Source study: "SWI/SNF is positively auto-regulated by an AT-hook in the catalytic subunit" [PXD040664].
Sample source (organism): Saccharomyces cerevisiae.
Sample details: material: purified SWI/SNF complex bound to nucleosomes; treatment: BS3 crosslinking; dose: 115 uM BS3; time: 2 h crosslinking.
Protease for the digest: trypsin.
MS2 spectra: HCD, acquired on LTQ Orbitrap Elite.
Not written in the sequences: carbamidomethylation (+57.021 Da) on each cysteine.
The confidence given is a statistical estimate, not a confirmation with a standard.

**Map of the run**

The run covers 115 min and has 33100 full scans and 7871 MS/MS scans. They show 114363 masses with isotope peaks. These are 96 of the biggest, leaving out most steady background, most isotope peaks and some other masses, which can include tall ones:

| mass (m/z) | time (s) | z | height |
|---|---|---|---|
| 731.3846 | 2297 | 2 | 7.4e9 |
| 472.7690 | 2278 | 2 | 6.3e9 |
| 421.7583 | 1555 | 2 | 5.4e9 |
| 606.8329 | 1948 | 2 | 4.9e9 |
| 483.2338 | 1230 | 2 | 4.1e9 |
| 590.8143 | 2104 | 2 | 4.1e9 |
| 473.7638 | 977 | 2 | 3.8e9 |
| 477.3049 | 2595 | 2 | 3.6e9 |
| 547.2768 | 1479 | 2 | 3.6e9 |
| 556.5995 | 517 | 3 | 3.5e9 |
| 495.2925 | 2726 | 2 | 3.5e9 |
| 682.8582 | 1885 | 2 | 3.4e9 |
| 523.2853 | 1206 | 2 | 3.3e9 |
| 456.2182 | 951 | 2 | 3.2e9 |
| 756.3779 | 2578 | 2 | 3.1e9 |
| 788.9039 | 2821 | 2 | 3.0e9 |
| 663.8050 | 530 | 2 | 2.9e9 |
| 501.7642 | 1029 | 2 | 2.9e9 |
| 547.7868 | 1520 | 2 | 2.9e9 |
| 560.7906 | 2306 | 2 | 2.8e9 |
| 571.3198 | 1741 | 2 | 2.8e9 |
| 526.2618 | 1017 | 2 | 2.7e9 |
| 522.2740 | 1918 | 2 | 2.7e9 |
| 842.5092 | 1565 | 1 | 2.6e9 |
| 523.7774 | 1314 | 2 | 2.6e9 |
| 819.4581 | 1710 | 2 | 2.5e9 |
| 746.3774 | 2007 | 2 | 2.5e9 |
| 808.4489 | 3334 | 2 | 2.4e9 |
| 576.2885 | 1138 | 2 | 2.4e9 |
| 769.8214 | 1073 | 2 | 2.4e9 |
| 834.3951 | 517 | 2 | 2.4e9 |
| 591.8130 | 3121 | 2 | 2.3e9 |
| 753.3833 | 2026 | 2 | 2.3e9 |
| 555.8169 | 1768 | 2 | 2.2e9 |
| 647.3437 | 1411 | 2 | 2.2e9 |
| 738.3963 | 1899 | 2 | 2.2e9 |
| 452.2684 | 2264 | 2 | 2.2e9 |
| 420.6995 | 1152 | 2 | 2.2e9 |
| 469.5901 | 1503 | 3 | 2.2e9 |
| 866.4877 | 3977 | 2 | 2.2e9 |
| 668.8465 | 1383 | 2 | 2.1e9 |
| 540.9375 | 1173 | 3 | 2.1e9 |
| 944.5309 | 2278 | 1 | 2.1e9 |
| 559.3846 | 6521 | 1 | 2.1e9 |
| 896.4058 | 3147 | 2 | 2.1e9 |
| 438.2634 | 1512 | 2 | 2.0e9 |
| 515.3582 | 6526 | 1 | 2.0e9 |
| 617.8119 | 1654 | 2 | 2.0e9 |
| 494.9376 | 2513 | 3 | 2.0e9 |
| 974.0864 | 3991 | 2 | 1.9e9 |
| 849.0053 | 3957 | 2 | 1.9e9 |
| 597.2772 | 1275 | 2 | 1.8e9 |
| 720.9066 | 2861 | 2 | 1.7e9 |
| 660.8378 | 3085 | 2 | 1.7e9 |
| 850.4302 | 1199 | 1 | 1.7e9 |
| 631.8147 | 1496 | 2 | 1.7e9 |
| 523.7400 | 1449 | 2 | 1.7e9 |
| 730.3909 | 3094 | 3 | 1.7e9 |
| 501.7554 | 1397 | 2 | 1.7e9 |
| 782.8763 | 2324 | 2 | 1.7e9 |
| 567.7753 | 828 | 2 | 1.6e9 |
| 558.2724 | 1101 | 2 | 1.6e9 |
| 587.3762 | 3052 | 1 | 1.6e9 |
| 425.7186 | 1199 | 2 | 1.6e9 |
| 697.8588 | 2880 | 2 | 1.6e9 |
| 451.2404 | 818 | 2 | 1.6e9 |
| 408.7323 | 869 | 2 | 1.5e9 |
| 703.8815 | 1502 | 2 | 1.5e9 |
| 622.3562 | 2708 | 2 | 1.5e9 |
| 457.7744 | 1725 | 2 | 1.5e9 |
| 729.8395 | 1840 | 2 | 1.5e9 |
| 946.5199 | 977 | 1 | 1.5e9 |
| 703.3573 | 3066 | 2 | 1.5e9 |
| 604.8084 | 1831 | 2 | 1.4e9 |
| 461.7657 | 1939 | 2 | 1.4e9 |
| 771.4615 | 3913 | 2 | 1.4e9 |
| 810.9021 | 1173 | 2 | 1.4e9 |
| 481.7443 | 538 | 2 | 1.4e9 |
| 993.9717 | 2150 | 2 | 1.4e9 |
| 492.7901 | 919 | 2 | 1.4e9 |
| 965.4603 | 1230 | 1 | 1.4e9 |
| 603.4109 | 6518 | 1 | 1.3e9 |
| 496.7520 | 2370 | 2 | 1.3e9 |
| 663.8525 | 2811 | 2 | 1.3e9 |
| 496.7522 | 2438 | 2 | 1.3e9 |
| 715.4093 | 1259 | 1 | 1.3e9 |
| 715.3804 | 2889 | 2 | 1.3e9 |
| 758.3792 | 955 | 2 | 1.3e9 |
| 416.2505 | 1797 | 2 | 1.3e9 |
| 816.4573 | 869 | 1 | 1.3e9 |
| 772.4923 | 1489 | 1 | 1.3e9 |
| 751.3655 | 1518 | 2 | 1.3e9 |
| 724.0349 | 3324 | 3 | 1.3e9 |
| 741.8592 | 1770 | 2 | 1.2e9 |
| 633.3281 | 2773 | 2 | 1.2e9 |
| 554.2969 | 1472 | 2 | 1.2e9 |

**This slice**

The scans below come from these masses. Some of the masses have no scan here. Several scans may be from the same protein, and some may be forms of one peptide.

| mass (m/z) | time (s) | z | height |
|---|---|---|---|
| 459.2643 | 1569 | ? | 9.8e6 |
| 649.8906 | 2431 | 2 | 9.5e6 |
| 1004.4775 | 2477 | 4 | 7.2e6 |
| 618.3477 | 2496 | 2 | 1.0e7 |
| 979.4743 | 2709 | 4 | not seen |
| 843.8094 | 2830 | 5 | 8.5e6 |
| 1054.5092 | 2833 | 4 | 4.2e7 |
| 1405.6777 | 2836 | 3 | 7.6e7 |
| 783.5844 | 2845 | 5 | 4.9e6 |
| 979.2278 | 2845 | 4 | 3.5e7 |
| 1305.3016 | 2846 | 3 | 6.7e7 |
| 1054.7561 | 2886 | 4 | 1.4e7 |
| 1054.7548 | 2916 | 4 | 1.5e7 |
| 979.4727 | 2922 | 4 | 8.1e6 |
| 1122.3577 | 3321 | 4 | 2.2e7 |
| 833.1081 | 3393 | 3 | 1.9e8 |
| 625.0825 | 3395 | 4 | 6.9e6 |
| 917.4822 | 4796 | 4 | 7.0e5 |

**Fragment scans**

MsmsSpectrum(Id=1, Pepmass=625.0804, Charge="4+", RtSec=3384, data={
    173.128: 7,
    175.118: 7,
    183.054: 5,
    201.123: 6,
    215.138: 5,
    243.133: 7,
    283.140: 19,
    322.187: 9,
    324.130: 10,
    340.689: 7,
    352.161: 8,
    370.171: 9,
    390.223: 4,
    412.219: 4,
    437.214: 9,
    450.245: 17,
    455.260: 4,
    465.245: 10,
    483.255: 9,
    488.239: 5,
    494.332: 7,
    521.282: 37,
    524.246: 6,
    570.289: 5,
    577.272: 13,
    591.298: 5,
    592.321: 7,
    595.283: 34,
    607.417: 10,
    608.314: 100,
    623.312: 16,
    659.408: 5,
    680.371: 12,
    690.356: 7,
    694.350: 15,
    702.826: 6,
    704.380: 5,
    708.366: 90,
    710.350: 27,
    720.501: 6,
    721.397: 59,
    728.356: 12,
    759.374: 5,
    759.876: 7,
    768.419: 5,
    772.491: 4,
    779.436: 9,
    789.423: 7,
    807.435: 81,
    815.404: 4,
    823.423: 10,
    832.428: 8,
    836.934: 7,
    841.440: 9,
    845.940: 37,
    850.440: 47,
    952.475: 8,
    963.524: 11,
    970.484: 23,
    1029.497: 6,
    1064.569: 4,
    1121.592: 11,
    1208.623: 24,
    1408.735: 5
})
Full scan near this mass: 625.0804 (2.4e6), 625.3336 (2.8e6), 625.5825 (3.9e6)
Top candidate: GEHISAIVPGQSISGTLELSAQFR (0.99)
Peak identities:
173.128	int. IS-CO
175.118	y1
201.123	int. IS
215.138	int. TL
243.133	int. LE
283.140	int. PGQ
322.187	y2
324.130	b3
370.171	int. PGQS
437.214	b4
450.245	y3
483.255	int. PGQSI
521.282	y4
524.246	b5
570.289	int. PGQSIS
577.272	b6-H2O
595.283	b6
608.314	y5
680.371	a7
690.356	b7-H2O
708.366	b7
721.397	y6
759.374	b16-NH3^2+
759.876	b16-NH3^2+ iso1
779.436	a8
789.423	b8-H2O
807.435	b8
832.428	y7-H2O
836.934	y16-H2O^2+
845.940	y16^2+
850.440	y7
963.524	y8
1064.569	y9
1121.592	y10
1208.623	y11
1408.735	y13

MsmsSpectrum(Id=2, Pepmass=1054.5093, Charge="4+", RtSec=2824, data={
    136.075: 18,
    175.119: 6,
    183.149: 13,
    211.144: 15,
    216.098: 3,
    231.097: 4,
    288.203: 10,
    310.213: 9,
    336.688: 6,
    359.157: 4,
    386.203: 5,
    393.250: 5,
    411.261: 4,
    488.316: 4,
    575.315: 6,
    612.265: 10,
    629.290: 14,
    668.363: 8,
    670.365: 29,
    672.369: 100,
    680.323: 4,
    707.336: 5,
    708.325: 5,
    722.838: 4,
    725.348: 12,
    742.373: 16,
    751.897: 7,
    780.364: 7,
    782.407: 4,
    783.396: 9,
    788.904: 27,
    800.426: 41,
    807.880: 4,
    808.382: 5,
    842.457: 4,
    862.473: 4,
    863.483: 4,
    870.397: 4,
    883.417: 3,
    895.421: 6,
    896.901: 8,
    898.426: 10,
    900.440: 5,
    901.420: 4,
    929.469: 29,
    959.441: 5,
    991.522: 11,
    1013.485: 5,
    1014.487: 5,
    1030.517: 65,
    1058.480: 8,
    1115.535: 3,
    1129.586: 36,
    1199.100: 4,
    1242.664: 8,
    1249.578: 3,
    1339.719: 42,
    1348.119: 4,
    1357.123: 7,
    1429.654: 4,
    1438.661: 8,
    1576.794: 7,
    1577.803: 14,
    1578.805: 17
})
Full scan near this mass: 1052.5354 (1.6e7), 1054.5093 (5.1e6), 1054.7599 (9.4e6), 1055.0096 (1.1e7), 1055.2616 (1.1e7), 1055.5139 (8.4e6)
Top candidate: ISNANEISANTNNTCTISTSKFESQYPIVTEQPSAEIR (0.99)
Peak identities:
136.075	Imm-Y
175.119	y1
183.149	int. PI-CO
211.144	int. PI
216.098	int. NT
231.097	int. TE
288.203	y2
310.213	int. PIV
336.688	y6^2+
359.157	int. TEQ
386.203	b4
411.261	int. PIVT
575.315	y5
612.265	b6-NH3
629.290	b6
668.363	int. PIVTEQ
670.365	y12^2+
672.369	y6
725.348	b7-NH3
742.373	b7
751.897	y13^2+
783.396	y7-NH3
800.426	y7
883.417	b9-NH3
900.440	b9
929.469	y8
1013.485	y9-NH3
1014.487	b10
1030.517	y9
1115.535	b11
1129.586	y10
1199.100	y21^2+
1242.664	y11
1249.578	b23^2+
1339.719	y12
1348.119	b25-H2O^2+
1357.123	b25^2+
1429.654	b26-H2O^2+
1438.661	b26^2+

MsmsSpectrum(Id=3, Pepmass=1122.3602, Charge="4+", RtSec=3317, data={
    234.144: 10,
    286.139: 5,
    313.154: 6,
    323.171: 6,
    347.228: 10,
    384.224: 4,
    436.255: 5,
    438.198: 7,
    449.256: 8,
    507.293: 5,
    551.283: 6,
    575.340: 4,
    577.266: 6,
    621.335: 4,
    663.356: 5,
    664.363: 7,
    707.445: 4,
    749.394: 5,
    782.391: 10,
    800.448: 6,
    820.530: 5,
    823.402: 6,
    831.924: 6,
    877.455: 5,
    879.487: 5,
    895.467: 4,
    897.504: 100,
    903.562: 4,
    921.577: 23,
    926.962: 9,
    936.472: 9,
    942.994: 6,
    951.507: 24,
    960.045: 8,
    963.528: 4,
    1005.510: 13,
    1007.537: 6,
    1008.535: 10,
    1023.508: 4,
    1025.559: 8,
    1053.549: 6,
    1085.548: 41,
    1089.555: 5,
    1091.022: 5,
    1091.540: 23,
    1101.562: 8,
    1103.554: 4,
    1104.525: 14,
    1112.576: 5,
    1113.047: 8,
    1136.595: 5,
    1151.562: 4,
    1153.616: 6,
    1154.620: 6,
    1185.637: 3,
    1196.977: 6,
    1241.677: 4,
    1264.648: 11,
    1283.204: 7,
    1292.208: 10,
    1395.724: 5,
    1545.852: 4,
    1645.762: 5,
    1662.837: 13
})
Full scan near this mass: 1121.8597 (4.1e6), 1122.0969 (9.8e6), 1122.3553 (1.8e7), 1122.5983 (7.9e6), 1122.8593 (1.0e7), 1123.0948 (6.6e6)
Top candidate: no confident match

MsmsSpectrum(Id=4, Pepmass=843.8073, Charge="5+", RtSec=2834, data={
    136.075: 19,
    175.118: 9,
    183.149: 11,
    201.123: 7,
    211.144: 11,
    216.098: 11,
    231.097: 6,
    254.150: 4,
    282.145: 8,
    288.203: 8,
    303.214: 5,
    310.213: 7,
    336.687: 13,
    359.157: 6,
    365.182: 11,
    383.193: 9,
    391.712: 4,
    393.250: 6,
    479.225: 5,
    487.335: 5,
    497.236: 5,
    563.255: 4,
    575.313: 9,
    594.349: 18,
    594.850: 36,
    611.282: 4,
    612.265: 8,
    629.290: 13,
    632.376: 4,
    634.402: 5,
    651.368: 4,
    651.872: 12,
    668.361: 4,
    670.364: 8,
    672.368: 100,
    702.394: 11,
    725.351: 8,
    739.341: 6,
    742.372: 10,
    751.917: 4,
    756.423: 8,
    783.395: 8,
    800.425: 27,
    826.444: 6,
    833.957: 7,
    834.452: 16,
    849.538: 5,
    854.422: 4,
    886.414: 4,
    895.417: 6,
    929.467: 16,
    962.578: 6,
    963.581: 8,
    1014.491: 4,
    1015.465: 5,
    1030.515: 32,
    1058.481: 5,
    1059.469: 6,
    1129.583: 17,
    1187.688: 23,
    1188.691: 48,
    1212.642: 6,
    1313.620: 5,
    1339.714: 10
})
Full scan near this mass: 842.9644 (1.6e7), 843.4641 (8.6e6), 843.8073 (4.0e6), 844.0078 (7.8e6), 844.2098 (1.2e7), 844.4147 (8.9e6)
The same neutral mass as scan 2, in a different charge state and at about the same time. Shared peaks include that scan's y6, y6^2+, y7, y8, y9, y10, y12 and y12^2+.
Top candidate: ISNANEISANTNNTCTISTSKFESQYPIVTEQPSAEIR (0.90)
Peak identities:
136.075	Imm-Y
175.118	y1
183.149	int. PI-CO
201.123	b2
211.144	int. PI
216.098	int. NT
231.097	int. TE
288.203	y2
310.213	int. PIV
336.687	y6^2+
359.157	int. TEQ
391.712	y7-H2O^2+
575.313	y5
611.282	b6-H2O
612.265	b6-NH3
629.290	b6
668.361	int. PIVTEQ
670.364	y12^2+
672.368	y6
725.351	b7-NH3
742.372	b7
783.395	y7-NH3
800.425	y7
929.467	y8
1014.491	b10
1030.515	y9
1129.583	y10
1339.714	y12

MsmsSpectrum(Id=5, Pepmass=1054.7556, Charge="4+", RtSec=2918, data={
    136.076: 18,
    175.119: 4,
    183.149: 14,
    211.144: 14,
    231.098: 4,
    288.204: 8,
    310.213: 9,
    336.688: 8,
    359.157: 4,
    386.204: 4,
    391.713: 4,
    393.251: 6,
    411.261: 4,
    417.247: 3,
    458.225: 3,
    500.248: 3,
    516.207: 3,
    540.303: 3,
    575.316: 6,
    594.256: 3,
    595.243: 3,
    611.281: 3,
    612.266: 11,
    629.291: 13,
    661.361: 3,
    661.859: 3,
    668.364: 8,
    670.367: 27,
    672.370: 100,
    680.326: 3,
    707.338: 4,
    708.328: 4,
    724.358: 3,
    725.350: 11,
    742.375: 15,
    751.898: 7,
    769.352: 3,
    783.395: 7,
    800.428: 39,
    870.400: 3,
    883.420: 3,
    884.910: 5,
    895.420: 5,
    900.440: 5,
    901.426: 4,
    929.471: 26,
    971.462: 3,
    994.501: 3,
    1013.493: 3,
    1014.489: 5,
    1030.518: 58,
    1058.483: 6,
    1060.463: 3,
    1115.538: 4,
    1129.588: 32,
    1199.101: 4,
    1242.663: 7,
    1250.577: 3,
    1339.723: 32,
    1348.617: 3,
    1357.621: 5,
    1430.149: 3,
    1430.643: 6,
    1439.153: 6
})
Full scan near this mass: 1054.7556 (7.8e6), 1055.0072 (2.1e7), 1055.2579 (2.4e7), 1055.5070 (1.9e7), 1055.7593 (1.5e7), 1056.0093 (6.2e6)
Top candidate: ISNANEISANTNN(+0.98)TCTISTSKFESQYPIVTEQPSAEIR (0.40); else ISNANEISANTN(+0.98)NTCTISTSKFESQYPIVTEQPSAEIR (0.40); else another sequence or form (0.20)
Peak identities, assuming the first:
136.076	Imm-Y
175.119	y1
183.149	int. PI-CO
211.144	int. PI
231.098	int. TE
288.204	y2
310.213	int. PIV
336.688	y6^2+
359.157	int. TEQ
386.204	b4
391.713	y7-H2O^2+
411.261	int. PIVT
417.247	y3
458.225	int. VTEQ
500.248	b5
540.303	int. PIVTE
575.316	y5
611.281	b6-H2O
612.266	b6-NH3
629.291	b6
661.361	y12-H2O^2+
661.859	y12-NH3^2+
668.364	int. PIVTEQ
670.367	y12^2+
672.370	y6
724.358	b7-H2O
725.350	b7-NH3
742.375	b7
751.898	y13^2+
783.395	y7-NH3
800.428	y7
883.420	b9-NH3
900.440	b9
929.471	y8
1013.493	y9-NH3
1014.489	b10
1030.518	y9
1115.538	b11
1129.588	y10
1199.101	y21^2+
1242.663	y11
1339.723	y12
1348.617	b25-H2O^2+
1357.621	b25^2+
1430.149	b26-H2O^2+
1430.643	b26-NH3^2+
1439.153	b26^2+

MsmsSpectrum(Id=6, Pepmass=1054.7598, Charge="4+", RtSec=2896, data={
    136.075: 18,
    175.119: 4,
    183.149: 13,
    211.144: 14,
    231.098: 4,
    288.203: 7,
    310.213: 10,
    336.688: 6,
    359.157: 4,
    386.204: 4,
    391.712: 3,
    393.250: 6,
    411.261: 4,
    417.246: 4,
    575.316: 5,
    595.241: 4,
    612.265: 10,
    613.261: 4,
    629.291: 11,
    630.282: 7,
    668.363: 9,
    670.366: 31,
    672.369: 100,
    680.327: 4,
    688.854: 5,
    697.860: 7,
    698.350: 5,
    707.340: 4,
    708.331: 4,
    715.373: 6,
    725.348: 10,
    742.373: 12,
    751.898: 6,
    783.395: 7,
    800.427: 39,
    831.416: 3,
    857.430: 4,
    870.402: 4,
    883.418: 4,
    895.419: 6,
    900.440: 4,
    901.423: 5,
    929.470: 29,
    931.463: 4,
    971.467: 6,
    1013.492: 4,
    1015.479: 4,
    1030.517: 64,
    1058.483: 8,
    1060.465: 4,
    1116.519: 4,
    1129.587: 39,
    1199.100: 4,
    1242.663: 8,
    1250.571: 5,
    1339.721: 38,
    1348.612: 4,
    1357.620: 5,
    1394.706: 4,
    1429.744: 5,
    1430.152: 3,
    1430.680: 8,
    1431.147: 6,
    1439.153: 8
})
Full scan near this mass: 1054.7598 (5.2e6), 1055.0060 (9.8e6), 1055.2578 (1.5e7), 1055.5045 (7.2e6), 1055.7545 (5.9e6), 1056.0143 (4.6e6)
Relative to scan 2, the neutral mass is about 1.00 Da heavier. The peaks in common include scan 2's y8, y9, y10, y11, y12, y12^2+, y13^2+ and y21^2+. Shifted by that mass, divided by the ion's charge: scan 2's b10 to 1015.479, b11 to 1116.519, b25^2+ to 1357.620, b26^2+ to 1439.153.
Top candidate: ISNANEISAN(+0.98)TNNTCTISTSKFESQYPIVTEQPSAEIR (0.60); else ISNANEISANTNN(+0.98)TCTISTSKFESQYPIVTEQPSAEIR (0.10); else ISNANEISANTN(+0.98)NTCTISTSKFESQYPIVTEQPSAEIR (0.10); else ISNANEISANTNNTCTISTSKFESQYPIVTEQPSAEIR picked at isotope +1 (0.05); else another sequence or form (0.15)
Peak identities, assuming the first:
136.075	Imm-Y
175.119	y1
183.149	int. PI-CO
211.144	int. PI
231.098	int. TE
288.203	y2
310.213	int. PIV
336.688	y6^2+
359.157	int. TEQ
386.204	b4
391.712	y7-H2O^2+
411.261	int. PIVT
417.246	y3
575.316	y5
612.265	b6-NH3
629.291	b6
668.363	int. PIVTEQ
670.366	y12^2+
672.369	y6
725.348	b7-NH3
742.373	b7
751.898	y13^2+
783.395	y7-NH3
800.427	y7
883.418	b9-NH3
900.440	b9
929.470	y8
1013.492	y9-NH3
1015.479	b10
1030.517	y9
1116.519	b11
1129.587	y10
1199.100	y21^2+
1242.663	y11
1339.721	y12
1348.612	b25-H2O^2+
1357.620	b25^2+
1430.152	b26-H2O^2+
1439.153	b26^2+

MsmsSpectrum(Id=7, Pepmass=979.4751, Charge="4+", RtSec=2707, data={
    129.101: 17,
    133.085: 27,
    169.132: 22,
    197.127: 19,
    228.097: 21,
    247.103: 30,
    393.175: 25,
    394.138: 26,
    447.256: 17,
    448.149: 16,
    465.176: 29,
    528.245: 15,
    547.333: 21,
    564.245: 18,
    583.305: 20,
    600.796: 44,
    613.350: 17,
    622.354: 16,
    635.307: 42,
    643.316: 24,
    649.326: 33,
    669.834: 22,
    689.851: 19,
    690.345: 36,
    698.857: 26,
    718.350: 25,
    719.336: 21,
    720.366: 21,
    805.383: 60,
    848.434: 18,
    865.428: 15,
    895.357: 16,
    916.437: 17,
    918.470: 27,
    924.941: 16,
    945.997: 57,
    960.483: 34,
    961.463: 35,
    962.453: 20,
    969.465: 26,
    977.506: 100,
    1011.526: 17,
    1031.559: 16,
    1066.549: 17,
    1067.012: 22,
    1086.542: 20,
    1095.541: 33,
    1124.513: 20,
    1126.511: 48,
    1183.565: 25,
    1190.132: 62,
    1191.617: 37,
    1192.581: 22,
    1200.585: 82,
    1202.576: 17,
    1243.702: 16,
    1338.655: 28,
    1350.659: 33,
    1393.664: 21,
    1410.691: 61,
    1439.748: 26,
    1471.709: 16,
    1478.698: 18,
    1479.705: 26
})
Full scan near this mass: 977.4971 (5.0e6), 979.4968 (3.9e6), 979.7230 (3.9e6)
Top candidate: LDTEVKNTNANPVVATDPVAAKPDNLANFSN(+0.98)EVAM(+15.99)NN (0.40); else LDTEVKNTNANPVVATDPVAAKPDNLAN(+0.98)FSNEVAM(+15.99)NN (0.20); else LDTEVKNTNANPVVATDPVAAKPDN(+0.98)LANFSNEVAM(+15.99)NN (0.15); else LDTEVKNTNANPVVATDPVAAKPDNLANFSNEVAM(+15.99)NN picked at isotope +1 (0.05); else another sequence or form (0.20)
Peak identities, assuming the first:
247.103	y2
394.138	y3
448.149	y4-NH3
465.176	y4
564.245	y5
583.305	int. PVVATD
600.796	b11^2+
649.326	b12^2+
689.851	b13-H2O^2+
690.345	b13-NH3^2+
698.857	b13^2+
1086.542	b10
1124.513	y21^2+
1183.565	b11-NH3
1200.585	b11

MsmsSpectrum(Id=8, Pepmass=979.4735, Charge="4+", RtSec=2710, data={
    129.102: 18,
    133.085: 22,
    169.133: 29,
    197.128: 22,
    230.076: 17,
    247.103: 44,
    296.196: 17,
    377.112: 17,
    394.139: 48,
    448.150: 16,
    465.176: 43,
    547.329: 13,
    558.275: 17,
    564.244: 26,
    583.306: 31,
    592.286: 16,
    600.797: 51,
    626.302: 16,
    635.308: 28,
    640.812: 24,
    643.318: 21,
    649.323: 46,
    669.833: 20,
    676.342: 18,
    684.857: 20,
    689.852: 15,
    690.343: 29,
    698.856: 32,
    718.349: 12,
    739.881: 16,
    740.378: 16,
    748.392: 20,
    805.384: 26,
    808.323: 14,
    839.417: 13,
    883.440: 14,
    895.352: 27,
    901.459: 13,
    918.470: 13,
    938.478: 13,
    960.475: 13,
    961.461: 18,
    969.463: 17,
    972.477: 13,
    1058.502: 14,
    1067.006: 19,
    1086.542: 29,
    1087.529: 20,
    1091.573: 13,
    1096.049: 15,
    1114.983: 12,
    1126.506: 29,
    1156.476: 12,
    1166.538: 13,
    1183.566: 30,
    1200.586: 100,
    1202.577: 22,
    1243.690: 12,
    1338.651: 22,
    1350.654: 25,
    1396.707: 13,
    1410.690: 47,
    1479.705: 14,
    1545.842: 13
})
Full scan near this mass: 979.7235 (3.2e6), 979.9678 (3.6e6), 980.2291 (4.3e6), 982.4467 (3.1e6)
Top candidate: LDTEVKNTNANPVVATDPVAAKPDNLANFSN(+0.98)EVAM(+15.99)NN (0.60); else LDTEVKNTNANPVVATDPVAAKPDNLAN(+0.98)FSNEVAM(+15.99)NN (0.10); else LDTEVKNTNANPVVATDPVAAKPDN(+0.98)LANFSNEVAM(+15.99)NN (0.10); else another sequence or form (0.20)
Peak identities, assuming the first:
169.133	int. PV-CO
197.128	int. PV
230.076	y2-NH3
247.103	y2
296.196	int. PVV
377.112	y3-NH3
394.139	y3
448.150	y4-NH3
465.176	y4
558.275	b5
564.244	y5
583.306	int. PVVATD
592.286	b11-NH3^2+
600.797	b11^2+
640.812	b12-NH3^2+
649.323	b12^2+
689.852	b13-H2O^2+
690.343	b13-NH3^2+
698.856	b13^2+
739.881	b14-NH3^2+
740.378	b14-NH3^2+ iso1
748.392	b14^2+
895.352	y8
901.459	b8
1067.006	y20^2+
1086.542	b10
1183.566	b11-NH3
1200.586	b11
1396.707	b13

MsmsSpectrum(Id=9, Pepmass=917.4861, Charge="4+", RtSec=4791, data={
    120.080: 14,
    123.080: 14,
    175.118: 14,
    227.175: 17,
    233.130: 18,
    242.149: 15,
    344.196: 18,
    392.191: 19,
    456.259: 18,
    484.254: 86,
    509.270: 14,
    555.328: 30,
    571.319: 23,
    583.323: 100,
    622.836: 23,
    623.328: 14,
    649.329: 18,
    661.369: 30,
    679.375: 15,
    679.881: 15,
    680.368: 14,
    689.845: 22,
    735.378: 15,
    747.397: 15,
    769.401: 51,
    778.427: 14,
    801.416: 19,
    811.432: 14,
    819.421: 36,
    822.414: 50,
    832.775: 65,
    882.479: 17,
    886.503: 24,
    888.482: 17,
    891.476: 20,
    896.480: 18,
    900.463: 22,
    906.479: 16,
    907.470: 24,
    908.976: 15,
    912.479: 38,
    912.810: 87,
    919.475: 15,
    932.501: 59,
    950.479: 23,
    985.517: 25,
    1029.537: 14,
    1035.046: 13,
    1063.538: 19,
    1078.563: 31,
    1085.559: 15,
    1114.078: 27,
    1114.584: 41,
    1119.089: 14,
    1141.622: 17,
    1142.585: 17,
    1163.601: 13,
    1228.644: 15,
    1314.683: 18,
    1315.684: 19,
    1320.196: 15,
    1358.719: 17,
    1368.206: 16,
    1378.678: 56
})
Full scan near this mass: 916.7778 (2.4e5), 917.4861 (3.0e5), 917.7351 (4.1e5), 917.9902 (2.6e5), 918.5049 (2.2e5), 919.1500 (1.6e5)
Top candidate: LLAFASSELPPSQVASVIVEHIPAM(+15.99)LQSANVFER (0.90)
Peak identities:
120.080	Imm-F
175.118	y1
227.175	b2
509.270	int. PPSQV
689.845	y12^2+
735.378	y6
801.416	b8-H2O
819.421	b8
822.414	y7
912.479	y25^3+
912.810	y25^3+ iso1
932.501	b9
950.479	y8
985.517	y17^2+
1035.046	y18^2+
1063.538	y9
1078.563	y19^2+
1114.078	y20^2+
1114.584	y20^2+ iso1
1163.601	y21^2+
1314.683	y12-CH4SO
1315.684	y12-CH4SO iso1
1368.206	y25^2+
1378.678	y12

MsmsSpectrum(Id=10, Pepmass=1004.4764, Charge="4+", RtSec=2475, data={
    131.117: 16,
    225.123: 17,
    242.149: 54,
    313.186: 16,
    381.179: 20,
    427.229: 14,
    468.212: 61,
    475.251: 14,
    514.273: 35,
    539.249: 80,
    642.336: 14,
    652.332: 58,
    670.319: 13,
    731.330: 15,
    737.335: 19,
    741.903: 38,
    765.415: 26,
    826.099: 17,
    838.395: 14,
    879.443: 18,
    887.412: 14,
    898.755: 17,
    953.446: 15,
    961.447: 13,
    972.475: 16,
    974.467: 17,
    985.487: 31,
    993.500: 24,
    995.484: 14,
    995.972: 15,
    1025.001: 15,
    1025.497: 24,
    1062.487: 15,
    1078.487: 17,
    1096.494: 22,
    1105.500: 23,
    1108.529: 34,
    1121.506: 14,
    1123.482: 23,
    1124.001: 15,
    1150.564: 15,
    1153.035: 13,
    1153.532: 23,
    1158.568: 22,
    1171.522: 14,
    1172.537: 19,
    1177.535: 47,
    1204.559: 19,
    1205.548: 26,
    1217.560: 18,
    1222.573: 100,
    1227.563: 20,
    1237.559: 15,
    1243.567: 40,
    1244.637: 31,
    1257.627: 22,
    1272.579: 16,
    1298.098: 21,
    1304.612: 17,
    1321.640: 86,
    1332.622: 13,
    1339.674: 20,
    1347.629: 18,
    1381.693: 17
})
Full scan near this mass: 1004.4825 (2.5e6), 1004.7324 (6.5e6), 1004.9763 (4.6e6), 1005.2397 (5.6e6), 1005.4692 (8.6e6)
Top candidate: LQANIM(+15.99)TPHQPSANSNSNSNSITGNVVNDNNLLASM(+15.99)SK (0.90)
Peak identities:
225.123	b2-NH3
242.149	b2
313.186	b3
381.179	y3
427.229	b4
468.212	y4
475.251	y5-CH4SO
539.249	y5
652.332	y6
670.319	b6-NH3
765.415	y7
838.395	y16-NH3^2+
961.447	b18^2+
993.500	y9
995.484	y19-NH3^2+
1096.494	b21-H2O^2+
1105.500	b21^2+
1108.529	y10
1150.564	b10
1153.035	b22-H2O^2+
1153.532	b22-NH3^2+
1158.568	y11-CH4SO
1204.559	y11-H2O
1205.548	y11-NH3
1222.573	y11
1298.098	b25^2+
1304.612	y12-NH3
1321.640	y12
1332.622	y26-NH3^2+
1347.629	b26^2+

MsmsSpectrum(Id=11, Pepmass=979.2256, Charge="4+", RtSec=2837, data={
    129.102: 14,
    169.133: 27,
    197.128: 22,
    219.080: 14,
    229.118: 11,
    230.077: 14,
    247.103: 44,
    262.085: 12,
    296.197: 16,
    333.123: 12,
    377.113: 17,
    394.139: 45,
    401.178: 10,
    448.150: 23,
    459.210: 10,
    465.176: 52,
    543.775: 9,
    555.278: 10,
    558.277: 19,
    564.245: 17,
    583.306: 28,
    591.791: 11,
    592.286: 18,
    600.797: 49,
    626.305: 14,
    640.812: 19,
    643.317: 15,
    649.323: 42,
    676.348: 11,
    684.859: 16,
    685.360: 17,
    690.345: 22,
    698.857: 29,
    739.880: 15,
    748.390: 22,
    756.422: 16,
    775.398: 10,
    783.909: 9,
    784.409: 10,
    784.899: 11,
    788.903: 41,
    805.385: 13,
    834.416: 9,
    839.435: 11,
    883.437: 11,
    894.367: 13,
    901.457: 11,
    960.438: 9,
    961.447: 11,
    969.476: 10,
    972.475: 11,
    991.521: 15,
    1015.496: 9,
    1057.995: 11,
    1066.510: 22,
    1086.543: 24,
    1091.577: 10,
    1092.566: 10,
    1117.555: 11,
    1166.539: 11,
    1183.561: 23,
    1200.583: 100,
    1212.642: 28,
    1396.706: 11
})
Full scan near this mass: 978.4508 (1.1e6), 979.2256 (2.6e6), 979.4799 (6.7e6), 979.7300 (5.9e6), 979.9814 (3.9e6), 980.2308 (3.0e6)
Top candidate: LDTEVKNTNANPVVATDPVAAKPDNLANFSNEVAM(+15.99)NN (0.90)
Peak identities:
169.133	int. PV-CO
197.128	int. PV
219.080	int. AM(+15.99)
229.118	b2
230.077	y2-NH3
247.103	y2
262.085	int. M(+15.99)N
296.197	int. PVV
333.123	int. AM(+15.99)N
377.113	y3-NH3
394.139	y3
401.178	y4-CH4SO
448.150	y4-NH3
459.210	b4
465.176	y4
543.775	b10^2+
558.277	b5
564.245	y5
583.306	int. PVVATD
591.791	b11-H2O^2+
592.286	b11-NH3^2+
600.797	b11^2+
640.812	b12-NH3^2+
649.323	b12^2+
690.345	b13-NH3^2+
698.857	b13^2+
739.880	b14-NH3^2+
748.390	b14^2+
775.398	b15-NH3^2+
783.909	b15^2+
784.409	b15^2+ iso1
894.367	y8
901.457	b8
1057.995	y20-NH3^2+
1066.510	y20^2+
1086.543	b10
1117.555	b32^3+
1183.561	b11-NH3
1200.583	b11
1396.706	b13

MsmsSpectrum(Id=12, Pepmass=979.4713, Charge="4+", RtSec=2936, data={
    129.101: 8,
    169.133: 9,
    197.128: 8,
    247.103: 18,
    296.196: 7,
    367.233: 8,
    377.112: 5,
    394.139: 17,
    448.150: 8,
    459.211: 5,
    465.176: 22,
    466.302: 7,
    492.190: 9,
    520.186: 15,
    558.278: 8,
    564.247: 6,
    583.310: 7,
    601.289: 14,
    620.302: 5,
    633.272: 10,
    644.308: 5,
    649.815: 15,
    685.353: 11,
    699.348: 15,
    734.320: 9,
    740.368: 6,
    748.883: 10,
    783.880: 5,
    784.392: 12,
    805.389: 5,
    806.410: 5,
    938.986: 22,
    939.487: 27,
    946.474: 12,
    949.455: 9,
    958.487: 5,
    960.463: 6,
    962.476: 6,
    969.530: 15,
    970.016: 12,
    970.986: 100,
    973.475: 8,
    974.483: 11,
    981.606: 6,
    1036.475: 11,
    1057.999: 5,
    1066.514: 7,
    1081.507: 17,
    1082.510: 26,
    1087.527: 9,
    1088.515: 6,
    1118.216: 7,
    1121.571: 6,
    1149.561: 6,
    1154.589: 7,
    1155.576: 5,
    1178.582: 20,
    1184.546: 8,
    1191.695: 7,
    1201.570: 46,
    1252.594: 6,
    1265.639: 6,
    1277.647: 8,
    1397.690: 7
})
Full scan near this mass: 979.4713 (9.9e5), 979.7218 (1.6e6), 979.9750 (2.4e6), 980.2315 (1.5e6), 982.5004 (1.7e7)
Top candidate: LDTEVKNTN(+0.98)ANPVVATDPVAAKPDNLANFSNEVAM(+15.99)NN (0.45); else LDTEVKN(+0.98)TNANPVVATDPVAAKPDNLANFSNEVAM(+15.99)NN (0.40); else another sequence or form (0.15)
Peak identities, assuming the first:
247.103	y2
296.196	int. PVV
367.233	int. PVVA
377.112	y3-NH3
394.139	y3
448.150	y4-NH3
459.211	b4
465.176	y4
558.278	b5
564.247	y5
583.310	int. PVVATD
601.289	b11^2+
649.815	b12^2+
699.348	b13^2+
740.368	b14-NH3^2+
748.883	b14^2+
1057.999	y20-NH3^2+
1066.514	y20^2+
1087.527	b10
1184.546	b11-NH3
1201.570	b11
1397.690	b13

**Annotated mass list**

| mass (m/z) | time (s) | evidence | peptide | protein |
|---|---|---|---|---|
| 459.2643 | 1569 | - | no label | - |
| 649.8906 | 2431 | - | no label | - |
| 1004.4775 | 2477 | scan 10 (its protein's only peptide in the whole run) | LQANIM(+15.99)TPHQPSANSNSNSNSITGNVVNDNNLLASM(+15.99)SK | CDC16 (rests on one peptide) |
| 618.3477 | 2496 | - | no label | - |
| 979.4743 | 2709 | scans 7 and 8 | LDTEVKNTNANPVVATDPVAAKPDNLANFSN(+0.98)EVAM(+15.99)NN (uncertain) | SWP82, if the peptide is right |
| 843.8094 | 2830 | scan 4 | ISNANEISANTNNTCTISTSKFESQYPIVTEQPSAEIR | SWP82 |
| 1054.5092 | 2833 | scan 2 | ISNANEISANTNNTCTISTSKFESQYPIVTEQPSAEIR | SWP82 |
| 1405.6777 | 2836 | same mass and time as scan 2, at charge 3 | ISNANEISANTNNTCTISTSKFESQYPIVTEQPSAEIR | SWP82 |
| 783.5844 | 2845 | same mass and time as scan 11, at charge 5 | LDTEVKNTNANPVVATDPVAAKPDNLANFSNEVAM(+15.99)NN | SWP82 |
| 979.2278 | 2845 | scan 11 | LDTEVKNTNANPVVATDPVAAKPDNLANFSNEVAM(+15.99)NN | SWP82 |
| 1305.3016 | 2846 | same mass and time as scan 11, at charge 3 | LDTEVKNTNANPVVATDPVAAKPDNLANFSNEVAM(+15.99)NN | SWP82 |
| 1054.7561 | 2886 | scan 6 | ISNANEISAN(+0.98)TNNTCTISTSKFESQYPIVTEQPSAEIR (modification uncertain) | SWP82 |
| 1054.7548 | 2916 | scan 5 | ISNANEISANTNN(+0.98)TCTISTSKFESQYPIVTEQPSAEIR (only a guess) | SWP82, if the peptide is right |
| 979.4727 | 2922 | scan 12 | LDTEVKNTN(+0.98)ANPVVATDPVAAKPDNLANFSNEVAM(+15.99)NN (site uncertain) | SWP82 |
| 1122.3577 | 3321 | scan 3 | no label | - |
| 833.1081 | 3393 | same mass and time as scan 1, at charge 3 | GEHISAIVPGQSISGTLELSAQFR | SWP82 |
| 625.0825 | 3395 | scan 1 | GEHISAIVPGQSISGTLELSAQFR | SWP82 |
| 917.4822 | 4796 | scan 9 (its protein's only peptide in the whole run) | LLAFASSELPPSQVASVIVEHIPAM(+15.99)LQSANVFER | KAP123 (rests on one peptide) |

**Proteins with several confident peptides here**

- Scans 1, 2, 4, 6, 7, 11 and 12: 3 peptides of SWI/SNF global transcription activator complex subunit SWP82 (SWP82, P43554). These scans cover residues 249-286, 296-319 and 587-623 of its 623 residues. Scans 5 and 8 may belong here too.